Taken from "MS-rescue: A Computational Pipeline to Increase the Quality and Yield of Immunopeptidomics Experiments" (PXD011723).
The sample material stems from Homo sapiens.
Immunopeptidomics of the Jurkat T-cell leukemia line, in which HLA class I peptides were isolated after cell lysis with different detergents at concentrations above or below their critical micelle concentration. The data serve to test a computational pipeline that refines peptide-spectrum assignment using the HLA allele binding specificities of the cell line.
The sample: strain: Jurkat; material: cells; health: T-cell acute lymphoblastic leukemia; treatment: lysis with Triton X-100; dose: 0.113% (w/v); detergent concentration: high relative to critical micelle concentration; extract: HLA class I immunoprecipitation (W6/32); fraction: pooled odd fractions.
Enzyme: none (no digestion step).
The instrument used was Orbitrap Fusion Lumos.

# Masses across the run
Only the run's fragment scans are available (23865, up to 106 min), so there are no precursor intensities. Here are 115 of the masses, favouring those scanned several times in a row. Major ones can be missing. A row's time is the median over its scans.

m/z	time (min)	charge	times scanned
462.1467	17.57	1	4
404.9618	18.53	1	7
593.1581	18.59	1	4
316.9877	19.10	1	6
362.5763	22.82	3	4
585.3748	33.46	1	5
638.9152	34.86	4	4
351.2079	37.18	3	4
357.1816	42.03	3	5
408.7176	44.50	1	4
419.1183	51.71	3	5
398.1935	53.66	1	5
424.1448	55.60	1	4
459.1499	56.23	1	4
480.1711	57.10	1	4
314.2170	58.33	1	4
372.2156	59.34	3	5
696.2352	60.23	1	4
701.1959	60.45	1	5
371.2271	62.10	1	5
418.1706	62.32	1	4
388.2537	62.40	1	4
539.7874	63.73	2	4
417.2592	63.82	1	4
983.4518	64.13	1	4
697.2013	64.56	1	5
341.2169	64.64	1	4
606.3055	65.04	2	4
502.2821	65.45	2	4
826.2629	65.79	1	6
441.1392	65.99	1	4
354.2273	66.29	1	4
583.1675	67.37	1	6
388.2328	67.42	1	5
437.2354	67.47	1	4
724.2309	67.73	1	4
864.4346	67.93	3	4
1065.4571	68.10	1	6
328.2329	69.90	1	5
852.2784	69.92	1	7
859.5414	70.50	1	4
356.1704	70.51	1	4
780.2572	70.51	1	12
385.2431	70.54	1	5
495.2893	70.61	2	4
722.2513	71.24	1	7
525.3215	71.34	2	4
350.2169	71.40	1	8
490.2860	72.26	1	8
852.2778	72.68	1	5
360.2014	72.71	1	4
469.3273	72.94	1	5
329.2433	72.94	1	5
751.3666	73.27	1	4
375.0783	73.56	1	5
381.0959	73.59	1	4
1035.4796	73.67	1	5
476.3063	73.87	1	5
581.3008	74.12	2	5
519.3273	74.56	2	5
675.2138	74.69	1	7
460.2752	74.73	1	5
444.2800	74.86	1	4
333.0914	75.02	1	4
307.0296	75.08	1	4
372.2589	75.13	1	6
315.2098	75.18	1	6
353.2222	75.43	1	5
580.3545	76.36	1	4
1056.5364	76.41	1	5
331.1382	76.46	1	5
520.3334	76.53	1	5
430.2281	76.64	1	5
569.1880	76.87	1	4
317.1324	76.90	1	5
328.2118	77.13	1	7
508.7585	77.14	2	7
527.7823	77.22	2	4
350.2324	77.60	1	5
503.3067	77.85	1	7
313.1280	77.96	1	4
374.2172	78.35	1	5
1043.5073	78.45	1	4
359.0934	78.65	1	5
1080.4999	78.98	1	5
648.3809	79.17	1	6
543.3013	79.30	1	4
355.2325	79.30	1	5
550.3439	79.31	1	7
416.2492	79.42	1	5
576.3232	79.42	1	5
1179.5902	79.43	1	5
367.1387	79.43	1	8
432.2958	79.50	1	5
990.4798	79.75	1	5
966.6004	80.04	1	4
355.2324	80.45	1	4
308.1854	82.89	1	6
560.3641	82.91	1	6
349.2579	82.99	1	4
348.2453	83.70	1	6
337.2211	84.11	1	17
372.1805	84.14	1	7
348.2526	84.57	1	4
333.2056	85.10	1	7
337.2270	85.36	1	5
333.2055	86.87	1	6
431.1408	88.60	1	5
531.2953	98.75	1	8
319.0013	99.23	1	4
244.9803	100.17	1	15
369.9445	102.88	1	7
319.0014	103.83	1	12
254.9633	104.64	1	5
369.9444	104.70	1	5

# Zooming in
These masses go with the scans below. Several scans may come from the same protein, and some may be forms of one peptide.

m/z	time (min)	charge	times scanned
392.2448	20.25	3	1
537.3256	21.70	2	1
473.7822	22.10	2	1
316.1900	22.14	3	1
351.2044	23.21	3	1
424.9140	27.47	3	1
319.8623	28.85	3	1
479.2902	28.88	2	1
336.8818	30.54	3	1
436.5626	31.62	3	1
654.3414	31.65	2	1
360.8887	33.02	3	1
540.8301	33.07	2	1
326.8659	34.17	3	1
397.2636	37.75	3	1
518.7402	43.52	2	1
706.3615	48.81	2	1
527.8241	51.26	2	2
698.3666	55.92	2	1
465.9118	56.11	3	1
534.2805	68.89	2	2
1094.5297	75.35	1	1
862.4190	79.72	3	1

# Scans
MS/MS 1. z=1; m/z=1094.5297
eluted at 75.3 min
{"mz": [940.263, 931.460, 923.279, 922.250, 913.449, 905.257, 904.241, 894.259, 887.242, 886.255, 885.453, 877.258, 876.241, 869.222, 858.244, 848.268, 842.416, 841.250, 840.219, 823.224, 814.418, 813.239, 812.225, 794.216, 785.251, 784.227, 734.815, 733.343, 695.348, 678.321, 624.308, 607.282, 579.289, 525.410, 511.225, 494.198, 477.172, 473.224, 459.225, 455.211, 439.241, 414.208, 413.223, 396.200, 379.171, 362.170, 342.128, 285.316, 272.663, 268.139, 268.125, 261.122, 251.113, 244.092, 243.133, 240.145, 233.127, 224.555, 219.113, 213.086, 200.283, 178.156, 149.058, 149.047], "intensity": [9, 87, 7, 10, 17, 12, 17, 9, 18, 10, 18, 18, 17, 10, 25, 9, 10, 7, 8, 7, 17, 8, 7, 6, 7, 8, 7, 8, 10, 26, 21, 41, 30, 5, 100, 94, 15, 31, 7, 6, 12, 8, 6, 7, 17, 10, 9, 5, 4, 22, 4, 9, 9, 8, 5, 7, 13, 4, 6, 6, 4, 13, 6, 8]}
Rank 1: [-17.0265]-QRQDIAFAY (0.99)
Source protein: Annexin A2 (ANXA2, P07355)
Annotation:
  511.225 b4
  494.198 b4-NH3
  607.282 b5-NH3
  678.321 b6-NH3
  268.139 b2
  624.308 b5
  885.453 a8
  814.418 a7
  913.449 b8
  842.416 b7
  695.348 b6
  396.200 b3
  240.145 a2

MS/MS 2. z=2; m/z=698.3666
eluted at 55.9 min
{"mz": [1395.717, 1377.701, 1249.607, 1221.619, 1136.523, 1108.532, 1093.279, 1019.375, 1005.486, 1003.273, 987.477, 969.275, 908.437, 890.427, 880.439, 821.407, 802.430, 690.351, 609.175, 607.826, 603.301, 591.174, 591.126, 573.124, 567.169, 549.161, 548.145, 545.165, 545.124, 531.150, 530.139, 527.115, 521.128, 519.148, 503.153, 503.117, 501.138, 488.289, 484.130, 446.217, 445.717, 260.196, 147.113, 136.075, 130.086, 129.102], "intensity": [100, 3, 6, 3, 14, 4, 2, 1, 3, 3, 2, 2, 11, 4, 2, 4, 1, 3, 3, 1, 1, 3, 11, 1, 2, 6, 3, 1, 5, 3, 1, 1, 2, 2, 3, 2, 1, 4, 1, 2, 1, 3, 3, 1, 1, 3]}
Rank 1: RQGNFFASPMLK (0.99)
Source protein: Rac GTPase-activating protein 1 (RACGAP1, Q9H0H5)
Annotation:
  1395.717 p
  1136.523 b10
  908.437 b8
  1249.607 b11
  488.289 y4
  890.427 b8-H2O
  1108.532 a10
  821.407 b7
  1221.619 y11-H2O
  260.196 y2
  1005.486 b9
  129.102 y1-H2O
  147.113 y1
  880.439 a8
  987.477 b9-H2O
  603.301 b5
  445.717 b8-H2O²⁺
  130.086 y1-NH3

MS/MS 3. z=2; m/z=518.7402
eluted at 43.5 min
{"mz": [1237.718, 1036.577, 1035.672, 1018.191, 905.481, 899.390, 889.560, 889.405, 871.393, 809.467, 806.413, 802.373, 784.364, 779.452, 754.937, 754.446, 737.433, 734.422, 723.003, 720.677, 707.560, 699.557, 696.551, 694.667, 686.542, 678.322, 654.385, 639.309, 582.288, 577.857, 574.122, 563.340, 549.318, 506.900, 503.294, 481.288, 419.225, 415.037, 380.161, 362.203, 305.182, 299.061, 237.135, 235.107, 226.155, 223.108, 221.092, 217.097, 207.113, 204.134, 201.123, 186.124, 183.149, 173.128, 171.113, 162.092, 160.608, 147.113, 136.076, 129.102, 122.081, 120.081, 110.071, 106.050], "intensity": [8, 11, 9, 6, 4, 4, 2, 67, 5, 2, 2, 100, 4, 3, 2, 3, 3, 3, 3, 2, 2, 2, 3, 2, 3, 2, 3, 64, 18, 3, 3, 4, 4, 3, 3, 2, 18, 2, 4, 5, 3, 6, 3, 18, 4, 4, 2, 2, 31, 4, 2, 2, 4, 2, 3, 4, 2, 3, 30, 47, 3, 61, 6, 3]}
Rank 1: FSYGYGGTGK (0.99)
Source protein: Heterogeneous nuclear ribonucleoprotein U-like protein 1 (HNRNPUL1, Q9BUJ2)
Annotation:
  802.373 y8
  889.405 y9
  639.309 y7
  120.081 Imm-F
  129.102 y1-H2O
  207.113 a2
  136.076 Imm-Y
  235.107 b2
  419.225 y5
  582.288 y6
  871.393 y9-H2O
  362.203 y4
  204.134 y2
  380.161 b3-H2O
  784.364 y8-H2O
  305.182 y3
  147.113 y1
  217.097 b2-H2O
  221.092 int YG
  186.124 y2-H2O

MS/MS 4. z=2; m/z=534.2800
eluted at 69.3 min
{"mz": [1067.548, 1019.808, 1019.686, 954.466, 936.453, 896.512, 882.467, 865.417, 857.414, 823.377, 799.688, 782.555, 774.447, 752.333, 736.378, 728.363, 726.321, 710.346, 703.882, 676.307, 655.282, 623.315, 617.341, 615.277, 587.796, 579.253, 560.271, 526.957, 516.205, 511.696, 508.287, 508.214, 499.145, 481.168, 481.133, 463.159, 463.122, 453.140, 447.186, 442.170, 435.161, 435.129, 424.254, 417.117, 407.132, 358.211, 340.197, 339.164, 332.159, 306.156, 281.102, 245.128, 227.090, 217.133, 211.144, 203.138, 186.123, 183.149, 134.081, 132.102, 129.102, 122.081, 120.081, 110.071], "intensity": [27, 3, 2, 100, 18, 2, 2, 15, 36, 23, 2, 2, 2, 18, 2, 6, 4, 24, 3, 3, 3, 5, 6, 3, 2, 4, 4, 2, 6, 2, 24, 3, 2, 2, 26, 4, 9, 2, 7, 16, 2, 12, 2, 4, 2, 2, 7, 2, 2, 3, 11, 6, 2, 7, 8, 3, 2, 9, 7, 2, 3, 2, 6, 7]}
Rank 1: LPFSDPAHAL (0.99)
Source protein: Kelch-like protein 21 (KLHL21, Q9UJP4)
Annotation:
  954.466 y9
  857.414 y8
  1067.548 p
  508.287 y5
  710.346 y7
  936.453 b9
  865.417 b8
  183.149 a2
  211.144 b2
  110.071 Imm-H
  217.133 int PF-CO
  447.186 int PFSD
  340.197 y3
  728.363 b7
  120.081 Imm-F
  245.128 int PF
  623.315 y6
  560.271 b5
  615.277 int PFSDPA
  306.156 int PAH
  203.138 y2
  132.102 y1
  332.159 int PFS
  358.211 b3

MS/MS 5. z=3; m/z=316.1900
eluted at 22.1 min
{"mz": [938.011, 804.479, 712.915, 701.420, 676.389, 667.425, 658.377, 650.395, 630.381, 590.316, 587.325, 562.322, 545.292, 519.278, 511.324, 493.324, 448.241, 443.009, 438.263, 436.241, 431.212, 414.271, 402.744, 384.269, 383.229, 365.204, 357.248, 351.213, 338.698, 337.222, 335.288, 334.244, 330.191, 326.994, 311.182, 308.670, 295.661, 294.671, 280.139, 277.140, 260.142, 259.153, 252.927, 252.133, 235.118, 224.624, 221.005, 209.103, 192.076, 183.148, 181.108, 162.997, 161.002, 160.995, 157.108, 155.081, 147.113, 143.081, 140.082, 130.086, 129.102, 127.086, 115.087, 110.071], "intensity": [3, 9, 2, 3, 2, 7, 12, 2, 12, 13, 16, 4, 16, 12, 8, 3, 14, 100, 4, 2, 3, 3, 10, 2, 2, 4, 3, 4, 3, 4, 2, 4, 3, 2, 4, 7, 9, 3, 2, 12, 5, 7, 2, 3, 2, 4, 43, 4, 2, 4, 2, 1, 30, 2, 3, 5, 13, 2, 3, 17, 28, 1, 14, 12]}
Rank 1: AAHRPGPLK (0.99)
Source protein: Pre-rRNA-processing protein TSR1 homolog (TSR1, Q2NL82)
Annotation:
  129.102 y1-H2O
  130.086 y1-NH3
  448.241 int HRPG
  115.087 a2
  147.113 y1
  590.316 b6
  110.071 Imm-H
  402.744 y7²⁺
  295.661 b6²⁺
  804.479 y7
  511.324 y5
  667.425 y6
  562.322 a6
  365.204 int AHR
  438.263 y8²⁺
  311.182 int RPG
  357.248 y3
  414.271 y4
  252.133 int PGP
  143.081 b2
  650.395 y6-NH3
  436.241 b4
  280.139 b3

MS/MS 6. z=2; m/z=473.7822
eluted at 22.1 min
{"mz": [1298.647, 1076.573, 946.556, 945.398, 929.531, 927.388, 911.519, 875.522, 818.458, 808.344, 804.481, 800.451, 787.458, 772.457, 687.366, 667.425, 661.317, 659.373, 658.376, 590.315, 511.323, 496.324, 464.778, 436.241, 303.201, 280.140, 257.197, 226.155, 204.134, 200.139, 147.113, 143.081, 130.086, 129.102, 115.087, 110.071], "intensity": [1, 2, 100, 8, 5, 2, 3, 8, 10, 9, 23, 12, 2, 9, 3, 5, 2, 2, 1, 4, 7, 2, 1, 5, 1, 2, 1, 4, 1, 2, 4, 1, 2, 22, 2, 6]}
The same neutral mass as scan 5, in a different charge state and at about the same time. The peaks in common include scan 5's b2, b3, b4, b6, y1, y5, y6 and y7.
Rank 1: AAHRPGPLK (0.99)
Source protein: Pre-rRNA-processing protein TSR1 homolog (TSR1, Q2NL82)
Annotation:
  946.556 p
  804.481 y7
  129.102 y1-H2O
  800.451 b8
  772.457 a8
  875.522 y8
  511.323 y5
  110.071 Imm-H
  436.241 b4
  667.425 y6
  590.315 b6
  147.113 y1
  687.366 b7
  130.086 y1-NH3
  115.087 a2
  280.140 b3
  659.373 a7
  787.458 y7-NH3
  464.778 p-H2O²⁺
  143.081 b2

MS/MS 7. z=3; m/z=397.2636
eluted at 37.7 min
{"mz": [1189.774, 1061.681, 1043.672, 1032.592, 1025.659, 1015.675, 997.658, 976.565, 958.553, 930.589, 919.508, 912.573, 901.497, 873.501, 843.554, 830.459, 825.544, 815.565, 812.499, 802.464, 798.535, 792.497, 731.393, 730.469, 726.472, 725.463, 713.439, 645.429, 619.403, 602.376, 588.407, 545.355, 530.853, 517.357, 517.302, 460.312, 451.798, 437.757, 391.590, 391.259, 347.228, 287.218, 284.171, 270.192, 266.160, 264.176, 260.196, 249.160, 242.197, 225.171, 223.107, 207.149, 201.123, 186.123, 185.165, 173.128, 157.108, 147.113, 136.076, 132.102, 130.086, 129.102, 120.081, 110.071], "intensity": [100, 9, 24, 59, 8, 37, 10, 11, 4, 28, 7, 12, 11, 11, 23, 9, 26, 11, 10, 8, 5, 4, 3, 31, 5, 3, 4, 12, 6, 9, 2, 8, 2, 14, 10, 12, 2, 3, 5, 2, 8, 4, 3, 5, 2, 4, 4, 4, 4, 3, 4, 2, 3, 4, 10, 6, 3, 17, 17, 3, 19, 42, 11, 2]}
Rank 1: RIKFGKLSLK (0.99)
Source protein: Rac GTPase-activating protein 1 (RACGAP1, Q9H0H5)
Annotation:
  1189.774 p
  129.102 y1-H2O
  1015.675 a9
  730.469 b6
  930.589 b8
  825.544 b7-H2O
  1043.672 b9
  843.554 b7
  130.086 y1-NH3
  147.113 y1
  517.357 a4
  912.573 b8-H2O
  460.312 y4
  645.429 y6
  815.565 a7
  120.081 Imm-F
  602.376 b5
  1025.659 b9-H2O
  545.355 b4
  347.228 y3
  173.128 int LS-CO
  391.590 p-NH3³⁺
  270.192 b2
  260.196 y2
  264.176 b4-H2O²⁺
  242.197 a2
  792.497 y7
  186.123 int GK
  713.439 b6-NH3
  201.123 int LS
  451.798 y8-H2O²⁺
  588.407 y5
  391.259 p-H2O³⁺

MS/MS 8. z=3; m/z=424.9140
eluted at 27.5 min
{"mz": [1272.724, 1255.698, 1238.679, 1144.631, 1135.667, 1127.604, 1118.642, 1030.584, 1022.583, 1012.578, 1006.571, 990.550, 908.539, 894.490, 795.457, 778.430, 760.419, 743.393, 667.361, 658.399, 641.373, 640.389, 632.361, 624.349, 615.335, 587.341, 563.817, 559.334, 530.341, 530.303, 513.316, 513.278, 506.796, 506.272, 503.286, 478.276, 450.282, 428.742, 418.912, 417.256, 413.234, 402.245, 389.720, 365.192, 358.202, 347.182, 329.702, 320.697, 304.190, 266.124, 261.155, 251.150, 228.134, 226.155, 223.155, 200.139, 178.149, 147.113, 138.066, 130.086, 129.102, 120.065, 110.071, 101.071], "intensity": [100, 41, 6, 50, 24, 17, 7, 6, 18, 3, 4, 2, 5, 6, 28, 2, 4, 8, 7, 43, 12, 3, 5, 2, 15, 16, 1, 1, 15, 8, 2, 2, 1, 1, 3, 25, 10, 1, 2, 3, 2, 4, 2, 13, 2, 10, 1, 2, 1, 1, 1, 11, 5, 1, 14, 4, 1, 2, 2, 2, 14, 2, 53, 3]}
Rank 1: HINIHQLRNK (0.99)
Source protein: Hematopoietic lineage cell-specific protein (HCLS1, P14317)
Annotation:
  1272.724 p
  110.071 Imm-H
  658.399 y5
  795.457 y6
  478.276 b4
  1135.667 y9
  1022.583 y8
  587.341 a5
  530.341 y4
  615.335 b5
  223.155 a2
  129.102 y1-H2O
  365.192 b3
  641.373 y5-NH3
  251.150 b2
  347.182 b3-H2O
  450.282 a4
  743.393 b6
  1118.642 y9-NH3
  228.134 int IN
  908.539 y7
  200.139 int IN-CO
  503.286 y8-NH3²⁺
  1012.578 b8
  417.256 y3
  101.071 Imm-Q
  389.720 y6-NH3²⁺
  778.430 y6-NH3
  147.113 y1
  513.316 y4-NH3
  418.912 p-H2O³⁺
  130.086 y1-NH3
  428.742 b7²⁺
  261.155 y2
  563.817 b9²⁺
  266.124 int HQ
  506.796 b8²⁺
  329.702 y5²⁺

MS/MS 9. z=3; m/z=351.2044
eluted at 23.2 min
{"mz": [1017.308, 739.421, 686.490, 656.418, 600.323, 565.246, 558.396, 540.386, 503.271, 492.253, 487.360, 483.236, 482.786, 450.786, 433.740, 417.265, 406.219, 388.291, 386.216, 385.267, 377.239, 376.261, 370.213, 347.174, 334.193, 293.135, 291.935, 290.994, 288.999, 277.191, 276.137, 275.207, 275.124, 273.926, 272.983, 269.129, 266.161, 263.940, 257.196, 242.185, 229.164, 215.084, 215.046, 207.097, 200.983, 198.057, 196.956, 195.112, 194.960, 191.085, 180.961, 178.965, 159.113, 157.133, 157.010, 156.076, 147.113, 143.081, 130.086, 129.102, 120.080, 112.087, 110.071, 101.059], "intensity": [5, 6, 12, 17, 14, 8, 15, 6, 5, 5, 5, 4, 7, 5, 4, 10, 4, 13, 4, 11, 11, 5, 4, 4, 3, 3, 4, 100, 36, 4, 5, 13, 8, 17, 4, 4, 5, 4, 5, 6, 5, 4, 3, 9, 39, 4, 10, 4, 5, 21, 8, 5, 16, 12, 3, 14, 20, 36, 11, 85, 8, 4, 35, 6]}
Rank 1: SMM[+15.9949]KAVIKK (0.98)
Source protein: Centrosomal protein of 78 kDa (CEP78, Q5JTW2)
Annotation:
  129.102 y1-H2O
  191.085 a2
  147.113 y1
  558.396 y5
  275.207 y2
  388.291 y3
  686.490 y6
  130.086 y1-NH3
  385.267 y7-CH4SO²⁺
  417.265 y7²⁺
  565.246 b5
  482.786 y8²⁺
  450.786 y8-CH4SO²⁺
  487.360 y4
  257.196 y2-H2O

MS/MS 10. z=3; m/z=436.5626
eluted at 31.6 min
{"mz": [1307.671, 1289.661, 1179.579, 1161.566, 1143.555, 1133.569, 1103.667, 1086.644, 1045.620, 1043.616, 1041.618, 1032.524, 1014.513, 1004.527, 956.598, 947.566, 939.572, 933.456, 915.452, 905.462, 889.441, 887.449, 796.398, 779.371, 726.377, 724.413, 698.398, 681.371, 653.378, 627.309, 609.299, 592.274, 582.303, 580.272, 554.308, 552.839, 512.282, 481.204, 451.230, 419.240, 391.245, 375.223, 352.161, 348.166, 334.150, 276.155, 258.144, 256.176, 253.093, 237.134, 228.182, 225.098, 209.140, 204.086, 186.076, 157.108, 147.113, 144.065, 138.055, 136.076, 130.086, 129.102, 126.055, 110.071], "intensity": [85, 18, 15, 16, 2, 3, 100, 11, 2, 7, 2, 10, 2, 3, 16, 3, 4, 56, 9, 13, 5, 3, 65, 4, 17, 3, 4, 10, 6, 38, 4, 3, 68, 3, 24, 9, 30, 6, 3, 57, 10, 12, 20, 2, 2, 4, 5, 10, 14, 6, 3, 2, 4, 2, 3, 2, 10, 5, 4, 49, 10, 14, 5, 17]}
Rank 1: RVYYVDHVEK (0.99)
Source protein: E3 ubiquitin-protein ligase Itchy homolog (ITCH, Q96J02)
Annotation:
  1307.671 p
  582.303 b4
  796.398 b6
  419.240 b3
  933.456 b7
  136.076 Imm-Y
  627.309 y5
  512.282 y4
  554.308 a4
  352.161 int VDH
  110.071 Imm-H
  726.377 y6
  1161.566 b9
  129.102 y1-H2O
  253.093 int DH
  905.462 a7
  375.223 y3
  256.176 b2
  1032.524 b8
  681.371 b5
  391.245 a3
  147.113 y1
  130.086 y1-NH3
  915.452 b7-H2O
  237.134 int HV
  481.204 int DHVE
  653.378 a5
  889.441 y7
  258.144 y2-H2O
  609.299 y5-H2O
  209.140 int HV-CO
  276.155 y2
  779.371 b6-NH3
  451.230 int VDHV
  228.182 a2
  1133.569 y9-H2O
  1004.527 a8
  1014.513 b8-H2O
  1143.555 b9-H2O
  225.098 int DH-CO

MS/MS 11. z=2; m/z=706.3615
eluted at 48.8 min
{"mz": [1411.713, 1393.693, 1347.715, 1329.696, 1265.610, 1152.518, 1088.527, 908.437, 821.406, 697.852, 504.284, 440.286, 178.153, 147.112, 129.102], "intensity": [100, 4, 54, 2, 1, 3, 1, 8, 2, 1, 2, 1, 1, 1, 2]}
Against scan 2, the neutral mass is about 15.99 Da heavier. Recurring here: scan 2's b7, b8 and y1. Shifted by that mass: that scan's b10 to 1152.518, b11 to 1265.610, y4 to 504.284.
Rank 1: RQGNFFASPM[+15.9949]LK (0.90)
Source protein: Rac GTPase-activating protein 1 (RACGAP1, Q9H0H5)
Annotation:
  1411.713 p
  908.437 b8
  1152.518 b10
  129.102 y1-H2O
  504.284 y4
  821.406 b7
  697.852 p-NH3²⁺
  1088.527 b10-CH4SO
  147.112 y1
  440.286 y4-CH4SO
  1265.610 b11

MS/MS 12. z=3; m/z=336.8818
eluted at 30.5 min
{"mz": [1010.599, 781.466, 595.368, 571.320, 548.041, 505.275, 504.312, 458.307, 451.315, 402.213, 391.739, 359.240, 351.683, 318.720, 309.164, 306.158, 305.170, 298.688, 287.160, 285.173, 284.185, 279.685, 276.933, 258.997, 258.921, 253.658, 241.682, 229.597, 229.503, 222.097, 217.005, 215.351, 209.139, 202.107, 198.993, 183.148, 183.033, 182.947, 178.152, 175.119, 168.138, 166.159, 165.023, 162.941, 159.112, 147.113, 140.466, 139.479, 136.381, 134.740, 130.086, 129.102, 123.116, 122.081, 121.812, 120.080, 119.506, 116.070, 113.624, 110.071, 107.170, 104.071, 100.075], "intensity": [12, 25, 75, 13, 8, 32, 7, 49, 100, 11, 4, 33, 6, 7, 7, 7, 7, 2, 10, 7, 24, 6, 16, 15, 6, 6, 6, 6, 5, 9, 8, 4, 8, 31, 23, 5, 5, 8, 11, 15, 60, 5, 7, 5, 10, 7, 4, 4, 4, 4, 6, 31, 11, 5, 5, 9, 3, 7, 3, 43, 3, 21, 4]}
Rank 1: KVSVHVLAR (0.99)
Source protein: Insulin-degrading enzyme (IDE, P14735)
Annotation:
  595.368 y5
  458.307 y4
  110.071 Imm-H
  359.240 y3
  781.466 y7
  175.119 y1

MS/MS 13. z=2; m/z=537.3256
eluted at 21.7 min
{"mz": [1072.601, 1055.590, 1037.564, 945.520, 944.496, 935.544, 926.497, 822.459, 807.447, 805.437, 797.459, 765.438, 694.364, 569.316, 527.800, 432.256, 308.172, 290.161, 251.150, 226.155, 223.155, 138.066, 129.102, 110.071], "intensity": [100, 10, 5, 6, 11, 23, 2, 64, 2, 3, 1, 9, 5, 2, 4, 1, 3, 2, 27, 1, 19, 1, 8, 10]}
Rank 1: no reliable match
Some peaks fit a peptide that may have been co-isolated: HLGPVHREK [z=2] - b2 251.150, b3 308.172, y3 432.256, y4 569.316, y6 765.438, y7 822.459, b8 926.497, y8 935.544

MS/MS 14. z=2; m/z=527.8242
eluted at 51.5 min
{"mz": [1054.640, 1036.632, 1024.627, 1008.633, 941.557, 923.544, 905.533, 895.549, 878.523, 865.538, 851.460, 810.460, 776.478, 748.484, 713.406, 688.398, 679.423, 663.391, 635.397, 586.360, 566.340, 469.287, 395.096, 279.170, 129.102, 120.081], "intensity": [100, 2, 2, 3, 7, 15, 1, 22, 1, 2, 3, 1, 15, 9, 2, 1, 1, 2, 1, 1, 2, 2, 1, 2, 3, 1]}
Rank 1: SPRKPPLFL (0.99)
Source protein: Rhotekin-2 (RTKN2, Q8IZC4)
Annotation:
  1054.640 p
  895.549 a8
  923.544 b8
  776.478 b7
  748.484 a7
  279.170 y2
  663.391 b6
  566.340 b5
  469.287 b4
  586.360 y5
  120.081 Imm-F
  635.397 a6
  905.533 b8-H2O

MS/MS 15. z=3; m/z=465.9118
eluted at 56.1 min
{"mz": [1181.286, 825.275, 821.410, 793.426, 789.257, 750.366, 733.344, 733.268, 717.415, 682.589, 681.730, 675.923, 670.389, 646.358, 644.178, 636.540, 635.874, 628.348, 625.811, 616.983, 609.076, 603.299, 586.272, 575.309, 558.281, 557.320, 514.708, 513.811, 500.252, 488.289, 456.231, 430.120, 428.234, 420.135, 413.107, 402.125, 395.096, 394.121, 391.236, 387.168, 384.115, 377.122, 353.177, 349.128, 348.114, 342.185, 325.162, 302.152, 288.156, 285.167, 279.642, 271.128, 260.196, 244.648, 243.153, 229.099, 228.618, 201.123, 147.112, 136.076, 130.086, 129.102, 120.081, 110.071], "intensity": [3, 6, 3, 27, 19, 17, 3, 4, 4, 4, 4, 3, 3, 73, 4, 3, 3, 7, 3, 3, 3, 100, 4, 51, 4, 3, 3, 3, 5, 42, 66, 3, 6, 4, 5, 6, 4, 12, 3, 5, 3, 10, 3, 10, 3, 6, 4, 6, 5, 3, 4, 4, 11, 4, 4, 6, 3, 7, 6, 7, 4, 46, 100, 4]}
Same neutral mass as scan 2, in a different charge state and at about the same time. The peaks in common include that scan's b5, b7, y1, y2 and y4.
Rank 1: RQGNFFASPMLK (0.99)
Source protein: Rac GTPase-activating protein 1 (RACGAP1, Q9H0H5)
Annotation:
  120.081 Imm-F
  603.299 b5
  646.358 y6
  456.231 b4
  129.102 y1-H2O
  488.289 y4
  793.426 y7
  750.366 b6
  260.196 y2
  628.348 y6-H2O
  342.185 b3
  229.099 int PM
  428.234 a4
  147.112 y1
  302.152 b5²⁺
  387.168 int ASPM
  586.272 b5-NH3
  325.162 b3-NH3
  244.648 y4²⁺
  130.086 y1-NH3
  821.410 b7
  733.344 b6-NH3
  228.618 b4²⁺
  391.236 y3
  285.167 b2

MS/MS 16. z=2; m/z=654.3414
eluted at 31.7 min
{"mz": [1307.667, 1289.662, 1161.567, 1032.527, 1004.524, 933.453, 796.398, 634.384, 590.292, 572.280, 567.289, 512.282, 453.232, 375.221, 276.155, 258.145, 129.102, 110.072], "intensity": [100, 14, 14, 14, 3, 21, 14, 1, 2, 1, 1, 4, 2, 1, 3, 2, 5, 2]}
The same neutral mass as scan 10, in a different charge state and at about the same time. The peaks in common include that scan's b6, b7, b8, b9, y2, y3 and y4.
Rank 1: RVYYVDHVEK (0.90)
Source protein: E3 ubiquitin-protein ligase Itchy homolog (ITCH, Q96J02)
Annotation:
  1307.667 p
  933.453 b7
  796.398 b6
  1032.527 b8
  1161.567 b9
  129.102 y1-H2O
  512.282 y4
  276.155 y2
  1004.524 a8
  258.145 y2-H2O
  110.072 Imm-H
  375.221 y3
  567.289 y9-H2O²⁺
  572.280 b9-H2O²⁺

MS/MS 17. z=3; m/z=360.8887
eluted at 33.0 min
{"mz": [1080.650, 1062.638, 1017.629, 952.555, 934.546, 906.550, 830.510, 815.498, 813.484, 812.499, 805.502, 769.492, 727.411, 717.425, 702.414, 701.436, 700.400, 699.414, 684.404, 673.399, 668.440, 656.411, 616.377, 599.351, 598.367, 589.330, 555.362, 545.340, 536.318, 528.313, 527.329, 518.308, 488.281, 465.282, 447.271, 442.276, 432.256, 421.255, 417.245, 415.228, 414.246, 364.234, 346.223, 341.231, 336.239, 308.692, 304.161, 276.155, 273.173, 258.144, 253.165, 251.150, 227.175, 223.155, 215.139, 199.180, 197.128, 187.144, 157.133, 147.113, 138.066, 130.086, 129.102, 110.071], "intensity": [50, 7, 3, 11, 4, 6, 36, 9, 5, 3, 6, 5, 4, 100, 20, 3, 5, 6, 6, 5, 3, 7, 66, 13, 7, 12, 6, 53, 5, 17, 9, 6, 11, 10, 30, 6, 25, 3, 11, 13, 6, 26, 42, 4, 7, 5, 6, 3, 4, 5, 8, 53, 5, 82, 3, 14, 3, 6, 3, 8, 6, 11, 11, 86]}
Rank 1: HILTALREK (0.99)
Source protein: DNA fragmentation factor subunit alpha (DFFA, O00273)
Annotation:
  717.425 y6
  110.071 Imm-H
  223.155 a2
  616.377 y5
  251.150 b2
  545.340 y4
  1080.650 p
  346.223 b3-H2O
  830.510 y7
  447.271 b4-H2O
  364.234 b3
  432.256 y3
  528.313 y4-NH3
  199.180 int IL-CO
  599.351 y5-NH3
  415.228 y3-NH3
  129.102 y1-H2O
  130.086 y1-NH3
  465.282 b4
  527.329 y4-H2O
  147.113 y1
  598.367 y5-H2O
  336.239 a3
  414.246 y3-H2O
  699.414 y6-H2O
  442.276 int TALR
  187.144 int LT-CO
  518.308 b5-H2O
  906.550 a8
  805.502 b7
  700.400 y6-NH3
  536.318 b5
  227.175 int IL
  813.484 y7-NH3
  308.692 y5²⁺
  258.144 y2-H2O
  273.173 y4²⁺
  934.546 b8
  341.231 int ALR
  215.139 int LT
  197.128 int LT-H2O
  276.155 y2
  812.499 y7-H2O

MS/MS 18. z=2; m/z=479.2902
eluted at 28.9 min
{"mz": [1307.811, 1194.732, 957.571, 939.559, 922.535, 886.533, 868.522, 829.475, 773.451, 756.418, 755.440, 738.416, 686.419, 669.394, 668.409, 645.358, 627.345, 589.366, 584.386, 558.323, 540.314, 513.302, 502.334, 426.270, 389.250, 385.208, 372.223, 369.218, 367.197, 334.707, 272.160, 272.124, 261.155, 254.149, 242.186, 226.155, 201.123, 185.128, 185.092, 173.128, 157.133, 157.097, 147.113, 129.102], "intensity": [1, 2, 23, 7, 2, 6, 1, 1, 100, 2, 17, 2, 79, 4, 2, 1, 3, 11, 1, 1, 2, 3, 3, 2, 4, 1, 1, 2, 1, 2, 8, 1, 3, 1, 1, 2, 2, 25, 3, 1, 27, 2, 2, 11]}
Rank 1: ALSPSLKNK (0.99)
Source protein: Probable helicase senataxin (SETX, Q7Z333)
Annotation:
  773.451 y7
  686.419 y6
  157.133 a2
  185.128 b2
  957.571 p
  755.440 y7-H2O
  589.366 y5
  129.102 y1-H2O
  272.160 b3
  886.533 y8
  669.394 y6-NH3
  389.250 y3
  261.155 y2
  502.334 y4
  185.092 int SP
  426.270 int PSLK
  157.097 int SP-CO
  334.707 y6-H2O²⁺
  201.123 int LS
  668.409 y6-H2O
  540.314 int PSLKN
  147.113 y1
  756.418 y7-NH3
  254.149 b3-H2O
  868.522 y8-H2O
  385.208 int LSPS
  242.186 int LK
  173.128 int LS-CO
  372.223 y3-NH3
  272.124 int SPS

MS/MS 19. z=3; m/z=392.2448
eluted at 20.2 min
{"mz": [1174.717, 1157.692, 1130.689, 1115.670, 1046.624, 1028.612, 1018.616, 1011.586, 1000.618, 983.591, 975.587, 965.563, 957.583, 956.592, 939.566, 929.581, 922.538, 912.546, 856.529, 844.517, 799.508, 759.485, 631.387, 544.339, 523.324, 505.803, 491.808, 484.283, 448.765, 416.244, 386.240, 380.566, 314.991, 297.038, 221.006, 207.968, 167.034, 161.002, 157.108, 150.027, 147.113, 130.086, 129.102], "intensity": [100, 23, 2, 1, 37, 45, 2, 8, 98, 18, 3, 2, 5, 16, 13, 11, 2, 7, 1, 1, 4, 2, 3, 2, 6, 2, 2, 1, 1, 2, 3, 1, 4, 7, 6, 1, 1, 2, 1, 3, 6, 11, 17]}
Rank 1: unidentified

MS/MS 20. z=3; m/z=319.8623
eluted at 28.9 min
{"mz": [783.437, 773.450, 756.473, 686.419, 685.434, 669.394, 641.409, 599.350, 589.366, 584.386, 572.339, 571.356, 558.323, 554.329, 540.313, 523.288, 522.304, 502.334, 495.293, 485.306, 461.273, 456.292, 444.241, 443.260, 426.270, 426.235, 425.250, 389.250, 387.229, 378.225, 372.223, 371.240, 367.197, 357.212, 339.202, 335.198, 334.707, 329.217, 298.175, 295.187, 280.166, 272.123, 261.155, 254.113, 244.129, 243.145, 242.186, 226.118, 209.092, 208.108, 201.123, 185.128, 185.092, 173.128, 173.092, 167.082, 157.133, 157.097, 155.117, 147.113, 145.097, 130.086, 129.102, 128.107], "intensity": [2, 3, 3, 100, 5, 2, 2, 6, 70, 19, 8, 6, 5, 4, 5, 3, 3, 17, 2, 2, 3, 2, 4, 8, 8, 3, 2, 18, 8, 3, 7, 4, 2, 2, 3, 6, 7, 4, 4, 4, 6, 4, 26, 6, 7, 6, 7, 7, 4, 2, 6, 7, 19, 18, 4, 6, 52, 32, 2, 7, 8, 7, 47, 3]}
Same neutral mass as scan 18, in a different charge state and at about the same time. Recurring here: scan 18's b2, y1, y2, y3, y4, y5, y6 and y7.
Rank 1: ALSPSLKNK (0.99)
Source protein: Probable helicase senataxin (SETX, Q7Z333)
Annotation:
  686.419 y6
  589.366 y5
  157.133 a2
  129.102 y1-H2O
  157.097 int SP-CO
  261.155 y2
  185.092 int SP
  389.250 y3
  173.128 int LS-CO
  502.334 y4
  387.229 y7²⁺
  426.270 int PSLK
  443.260 int SLKN
  572.339 y5-NH3
  372.223 y3-NH3
  242.186 int LK
  147.113 y1
  334.707 y6-H2O²⁺
  130.086 y1-NH3
  185.128 b2
  244.129 y2-NH3
  254.113 int SPS-H2O
  571.356 y5-H2O
  335.198 y6-NH3²⁺
  167.082 int SP-H2O
  201.123 int LS
  243.145 y2-H2O
  280.166 int LSP-H2O
  540.313 int PSLKN
  298.175 int LSP
  272.123 int SPS
  329.217 int SLK
  371.240 y3-H2O
  295.187 y5²⁺
  378.225 y7-H2O²⁺
  773.450 y7
  669.394 y6-NH3
  485.306 y4-NH3

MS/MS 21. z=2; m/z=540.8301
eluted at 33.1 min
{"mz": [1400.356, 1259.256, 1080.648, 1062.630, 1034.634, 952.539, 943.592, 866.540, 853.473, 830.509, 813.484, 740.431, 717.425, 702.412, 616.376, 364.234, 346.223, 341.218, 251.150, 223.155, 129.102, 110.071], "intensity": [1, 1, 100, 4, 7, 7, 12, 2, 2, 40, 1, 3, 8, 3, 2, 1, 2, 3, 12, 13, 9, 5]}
Same neutral mass as scan 17, in a different charge state and at about the same time. Shared peaks include that scan's b2, b3, y5, y6 and y7.
Rank 1: HILTALREK (0.99)
Source protein: DNA fragmentation factor subunit alpha (DFFA, O00273)
Annotation:
  1080.648 p
  830.509 y7
  223.155 a2
  943.592 y8
  251.150 b2
  129.102 y1-H2O
  717.425 y6
  110.071 Imm-H
  346.223 b3-H2O
  616.376 y5
  364.234 b3
  813.484 y7-NH3

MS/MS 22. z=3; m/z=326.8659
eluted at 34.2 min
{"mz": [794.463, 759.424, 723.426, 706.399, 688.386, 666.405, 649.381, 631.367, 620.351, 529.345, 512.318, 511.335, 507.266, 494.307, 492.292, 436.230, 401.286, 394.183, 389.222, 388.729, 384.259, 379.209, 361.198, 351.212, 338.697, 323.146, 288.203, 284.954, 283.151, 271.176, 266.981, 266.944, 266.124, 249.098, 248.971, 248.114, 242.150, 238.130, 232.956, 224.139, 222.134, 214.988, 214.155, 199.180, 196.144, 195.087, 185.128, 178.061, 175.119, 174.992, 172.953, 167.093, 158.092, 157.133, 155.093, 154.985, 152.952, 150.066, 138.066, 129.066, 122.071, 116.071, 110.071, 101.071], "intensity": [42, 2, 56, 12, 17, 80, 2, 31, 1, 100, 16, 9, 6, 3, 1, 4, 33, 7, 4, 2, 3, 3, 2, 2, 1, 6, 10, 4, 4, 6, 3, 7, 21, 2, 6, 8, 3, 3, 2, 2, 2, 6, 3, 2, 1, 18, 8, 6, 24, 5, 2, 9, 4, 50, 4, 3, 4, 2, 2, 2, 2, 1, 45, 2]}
Rank 1: ALAGHQLIR (0.99)
Source protein: DNA-dependent protein kinase catalytic subunit (PRKDC, P78527)
Annotation:
  529.345 y4
  666.405 y5
  723.426 y6
  157.133 a2
  110.071 Imm-H
  794.463 y7
  401.286 y3
  175.119 y1
  266.124 int HQ
  195.087 int GH
  512.318 y4-NH3
  706.399 y6-NH3
  288.203 y2
  167.093 int GH-CO
  511.335 y4-H2O
  185.128 b2
  394.183 int AGHQ
  271.176 y2-NH3
  323.146 int GHQ
  158.092 y1-NH3
  389.222 y7-NH3²⁺
  436.230 int GHQL
  238.130 int HQ-CO
  242.150 int QL
  379.209 int HQL
  214.155 int QL-CO
  384.259 y3-NH3
  129.066 int AG
  101.071 Imm-Q
  649.381 y5-NH3
  492.292 int HQLI

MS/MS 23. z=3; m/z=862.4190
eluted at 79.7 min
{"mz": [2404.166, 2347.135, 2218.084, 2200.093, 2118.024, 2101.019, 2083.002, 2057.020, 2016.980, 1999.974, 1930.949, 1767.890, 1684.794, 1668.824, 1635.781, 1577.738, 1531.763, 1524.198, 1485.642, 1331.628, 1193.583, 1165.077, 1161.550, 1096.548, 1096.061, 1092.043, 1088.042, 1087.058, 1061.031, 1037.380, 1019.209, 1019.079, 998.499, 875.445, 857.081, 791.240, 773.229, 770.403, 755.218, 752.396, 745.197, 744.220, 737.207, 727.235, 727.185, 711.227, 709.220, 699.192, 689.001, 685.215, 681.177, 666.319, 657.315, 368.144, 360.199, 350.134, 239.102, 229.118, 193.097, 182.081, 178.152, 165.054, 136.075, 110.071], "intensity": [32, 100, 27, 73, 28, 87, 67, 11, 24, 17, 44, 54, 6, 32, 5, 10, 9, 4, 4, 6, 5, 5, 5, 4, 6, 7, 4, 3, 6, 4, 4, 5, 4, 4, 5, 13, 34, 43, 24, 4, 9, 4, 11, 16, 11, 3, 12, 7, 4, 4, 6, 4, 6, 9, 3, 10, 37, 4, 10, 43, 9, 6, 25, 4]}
Rank 1: KDSPQTIPTYTDALHVYSTVEGY (0.90)
Source protein: Caspase-14 (CASP14, P31944), a common contaminant
Annotation:
  2347.135 b21
  2101.019 b19-H2O
  2200.093 b20-H2O
  1767.890 b16
  1930.949 b17
  770.403 b7
  182.081 y1
  239.102 y2
  2404.166 b22
  1668.824 b15
  2218.084 b20
  136.075 Imm-Y
  1999.974 b18-H2O
  350.134 y3-H2O
  1531.763 b14
  368.144 y3
  657.315 b6
  1165.077 b21-H2O²⁺
  1193.583 b22-H2O²⁺
  229.118 int VE
  752.396 b7-H2O
  875.445 b16-H2O²⁺
  110.071 Imm-H

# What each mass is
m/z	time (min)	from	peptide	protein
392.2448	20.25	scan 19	unassigned	-
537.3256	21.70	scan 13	unassigned	-
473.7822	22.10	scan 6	AAHRPGPLK	TSR1
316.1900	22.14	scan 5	AAHRPGPLK	TSR1
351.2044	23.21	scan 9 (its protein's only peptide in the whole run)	SMM[+15.9949]KAVIKK	CEP78 (rests on one peptide)
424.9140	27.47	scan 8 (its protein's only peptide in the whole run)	HINIHQLRNK	HCLS1 (rests on one peptide)
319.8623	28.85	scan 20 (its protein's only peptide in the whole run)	ALSPSLKNK	SETX (rests on one peptide)
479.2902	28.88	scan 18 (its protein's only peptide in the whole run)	ALSPSLKNK	SETX (rests on one peptide)
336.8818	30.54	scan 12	KVSVHVLAR	IDE
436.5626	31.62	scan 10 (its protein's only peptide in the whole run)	RVYYVDHVEK	ITCH (rests on one peptide)
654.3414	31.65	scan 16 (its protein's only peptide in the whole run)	RVYYVDHVEK	ITCH (rests on one peptide)
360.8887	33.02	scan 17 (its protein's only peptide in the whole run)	HILTALREK	DFFA (rests on one peptide)
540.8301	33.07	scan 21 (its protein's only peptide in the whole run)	HILTALREK	DFFA (rests on one peptide)
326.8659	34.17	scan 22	ALAGHQLIR	PRKDC
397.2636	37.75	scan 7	RIKFGKLSLK	RACGAP1
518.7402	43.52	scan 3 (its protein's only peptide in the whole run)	FSYGYGGTGK	HNRNPUL1 (rests on one peptide)
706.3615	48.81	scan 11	RQGNFFASPM[+15.9949]LK	RACGAP1
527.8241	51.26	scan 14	SPRKPPLFL	RTKN2
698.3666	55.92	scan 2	RQGNFFASPMLK	RACGAP1
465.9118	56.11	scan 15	RQGNFFASPMLK	RACGAP1
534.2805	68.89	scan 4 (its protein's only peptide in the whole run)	LPFSDPAHAL	KLHL21 (rests on one peptide)
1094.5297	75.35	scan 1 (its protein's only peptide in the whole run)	[-17.0265]-QRQDIAFAY	ANXA2 (rests on one peptide)
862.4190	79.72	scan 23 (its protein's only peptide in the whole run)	KDSPQTIPTYTDALHVYSTVEGY	CASP14, a contaminant (rests on one peptide)

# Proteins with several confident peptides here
- Scans 2, 7, 11 and 15: 2 peptides of Rac GTPase-activating protein 1 (RACGAP1, Q9H0H5). These scans cover residues 306-315 and 621-632 of its 632 residues.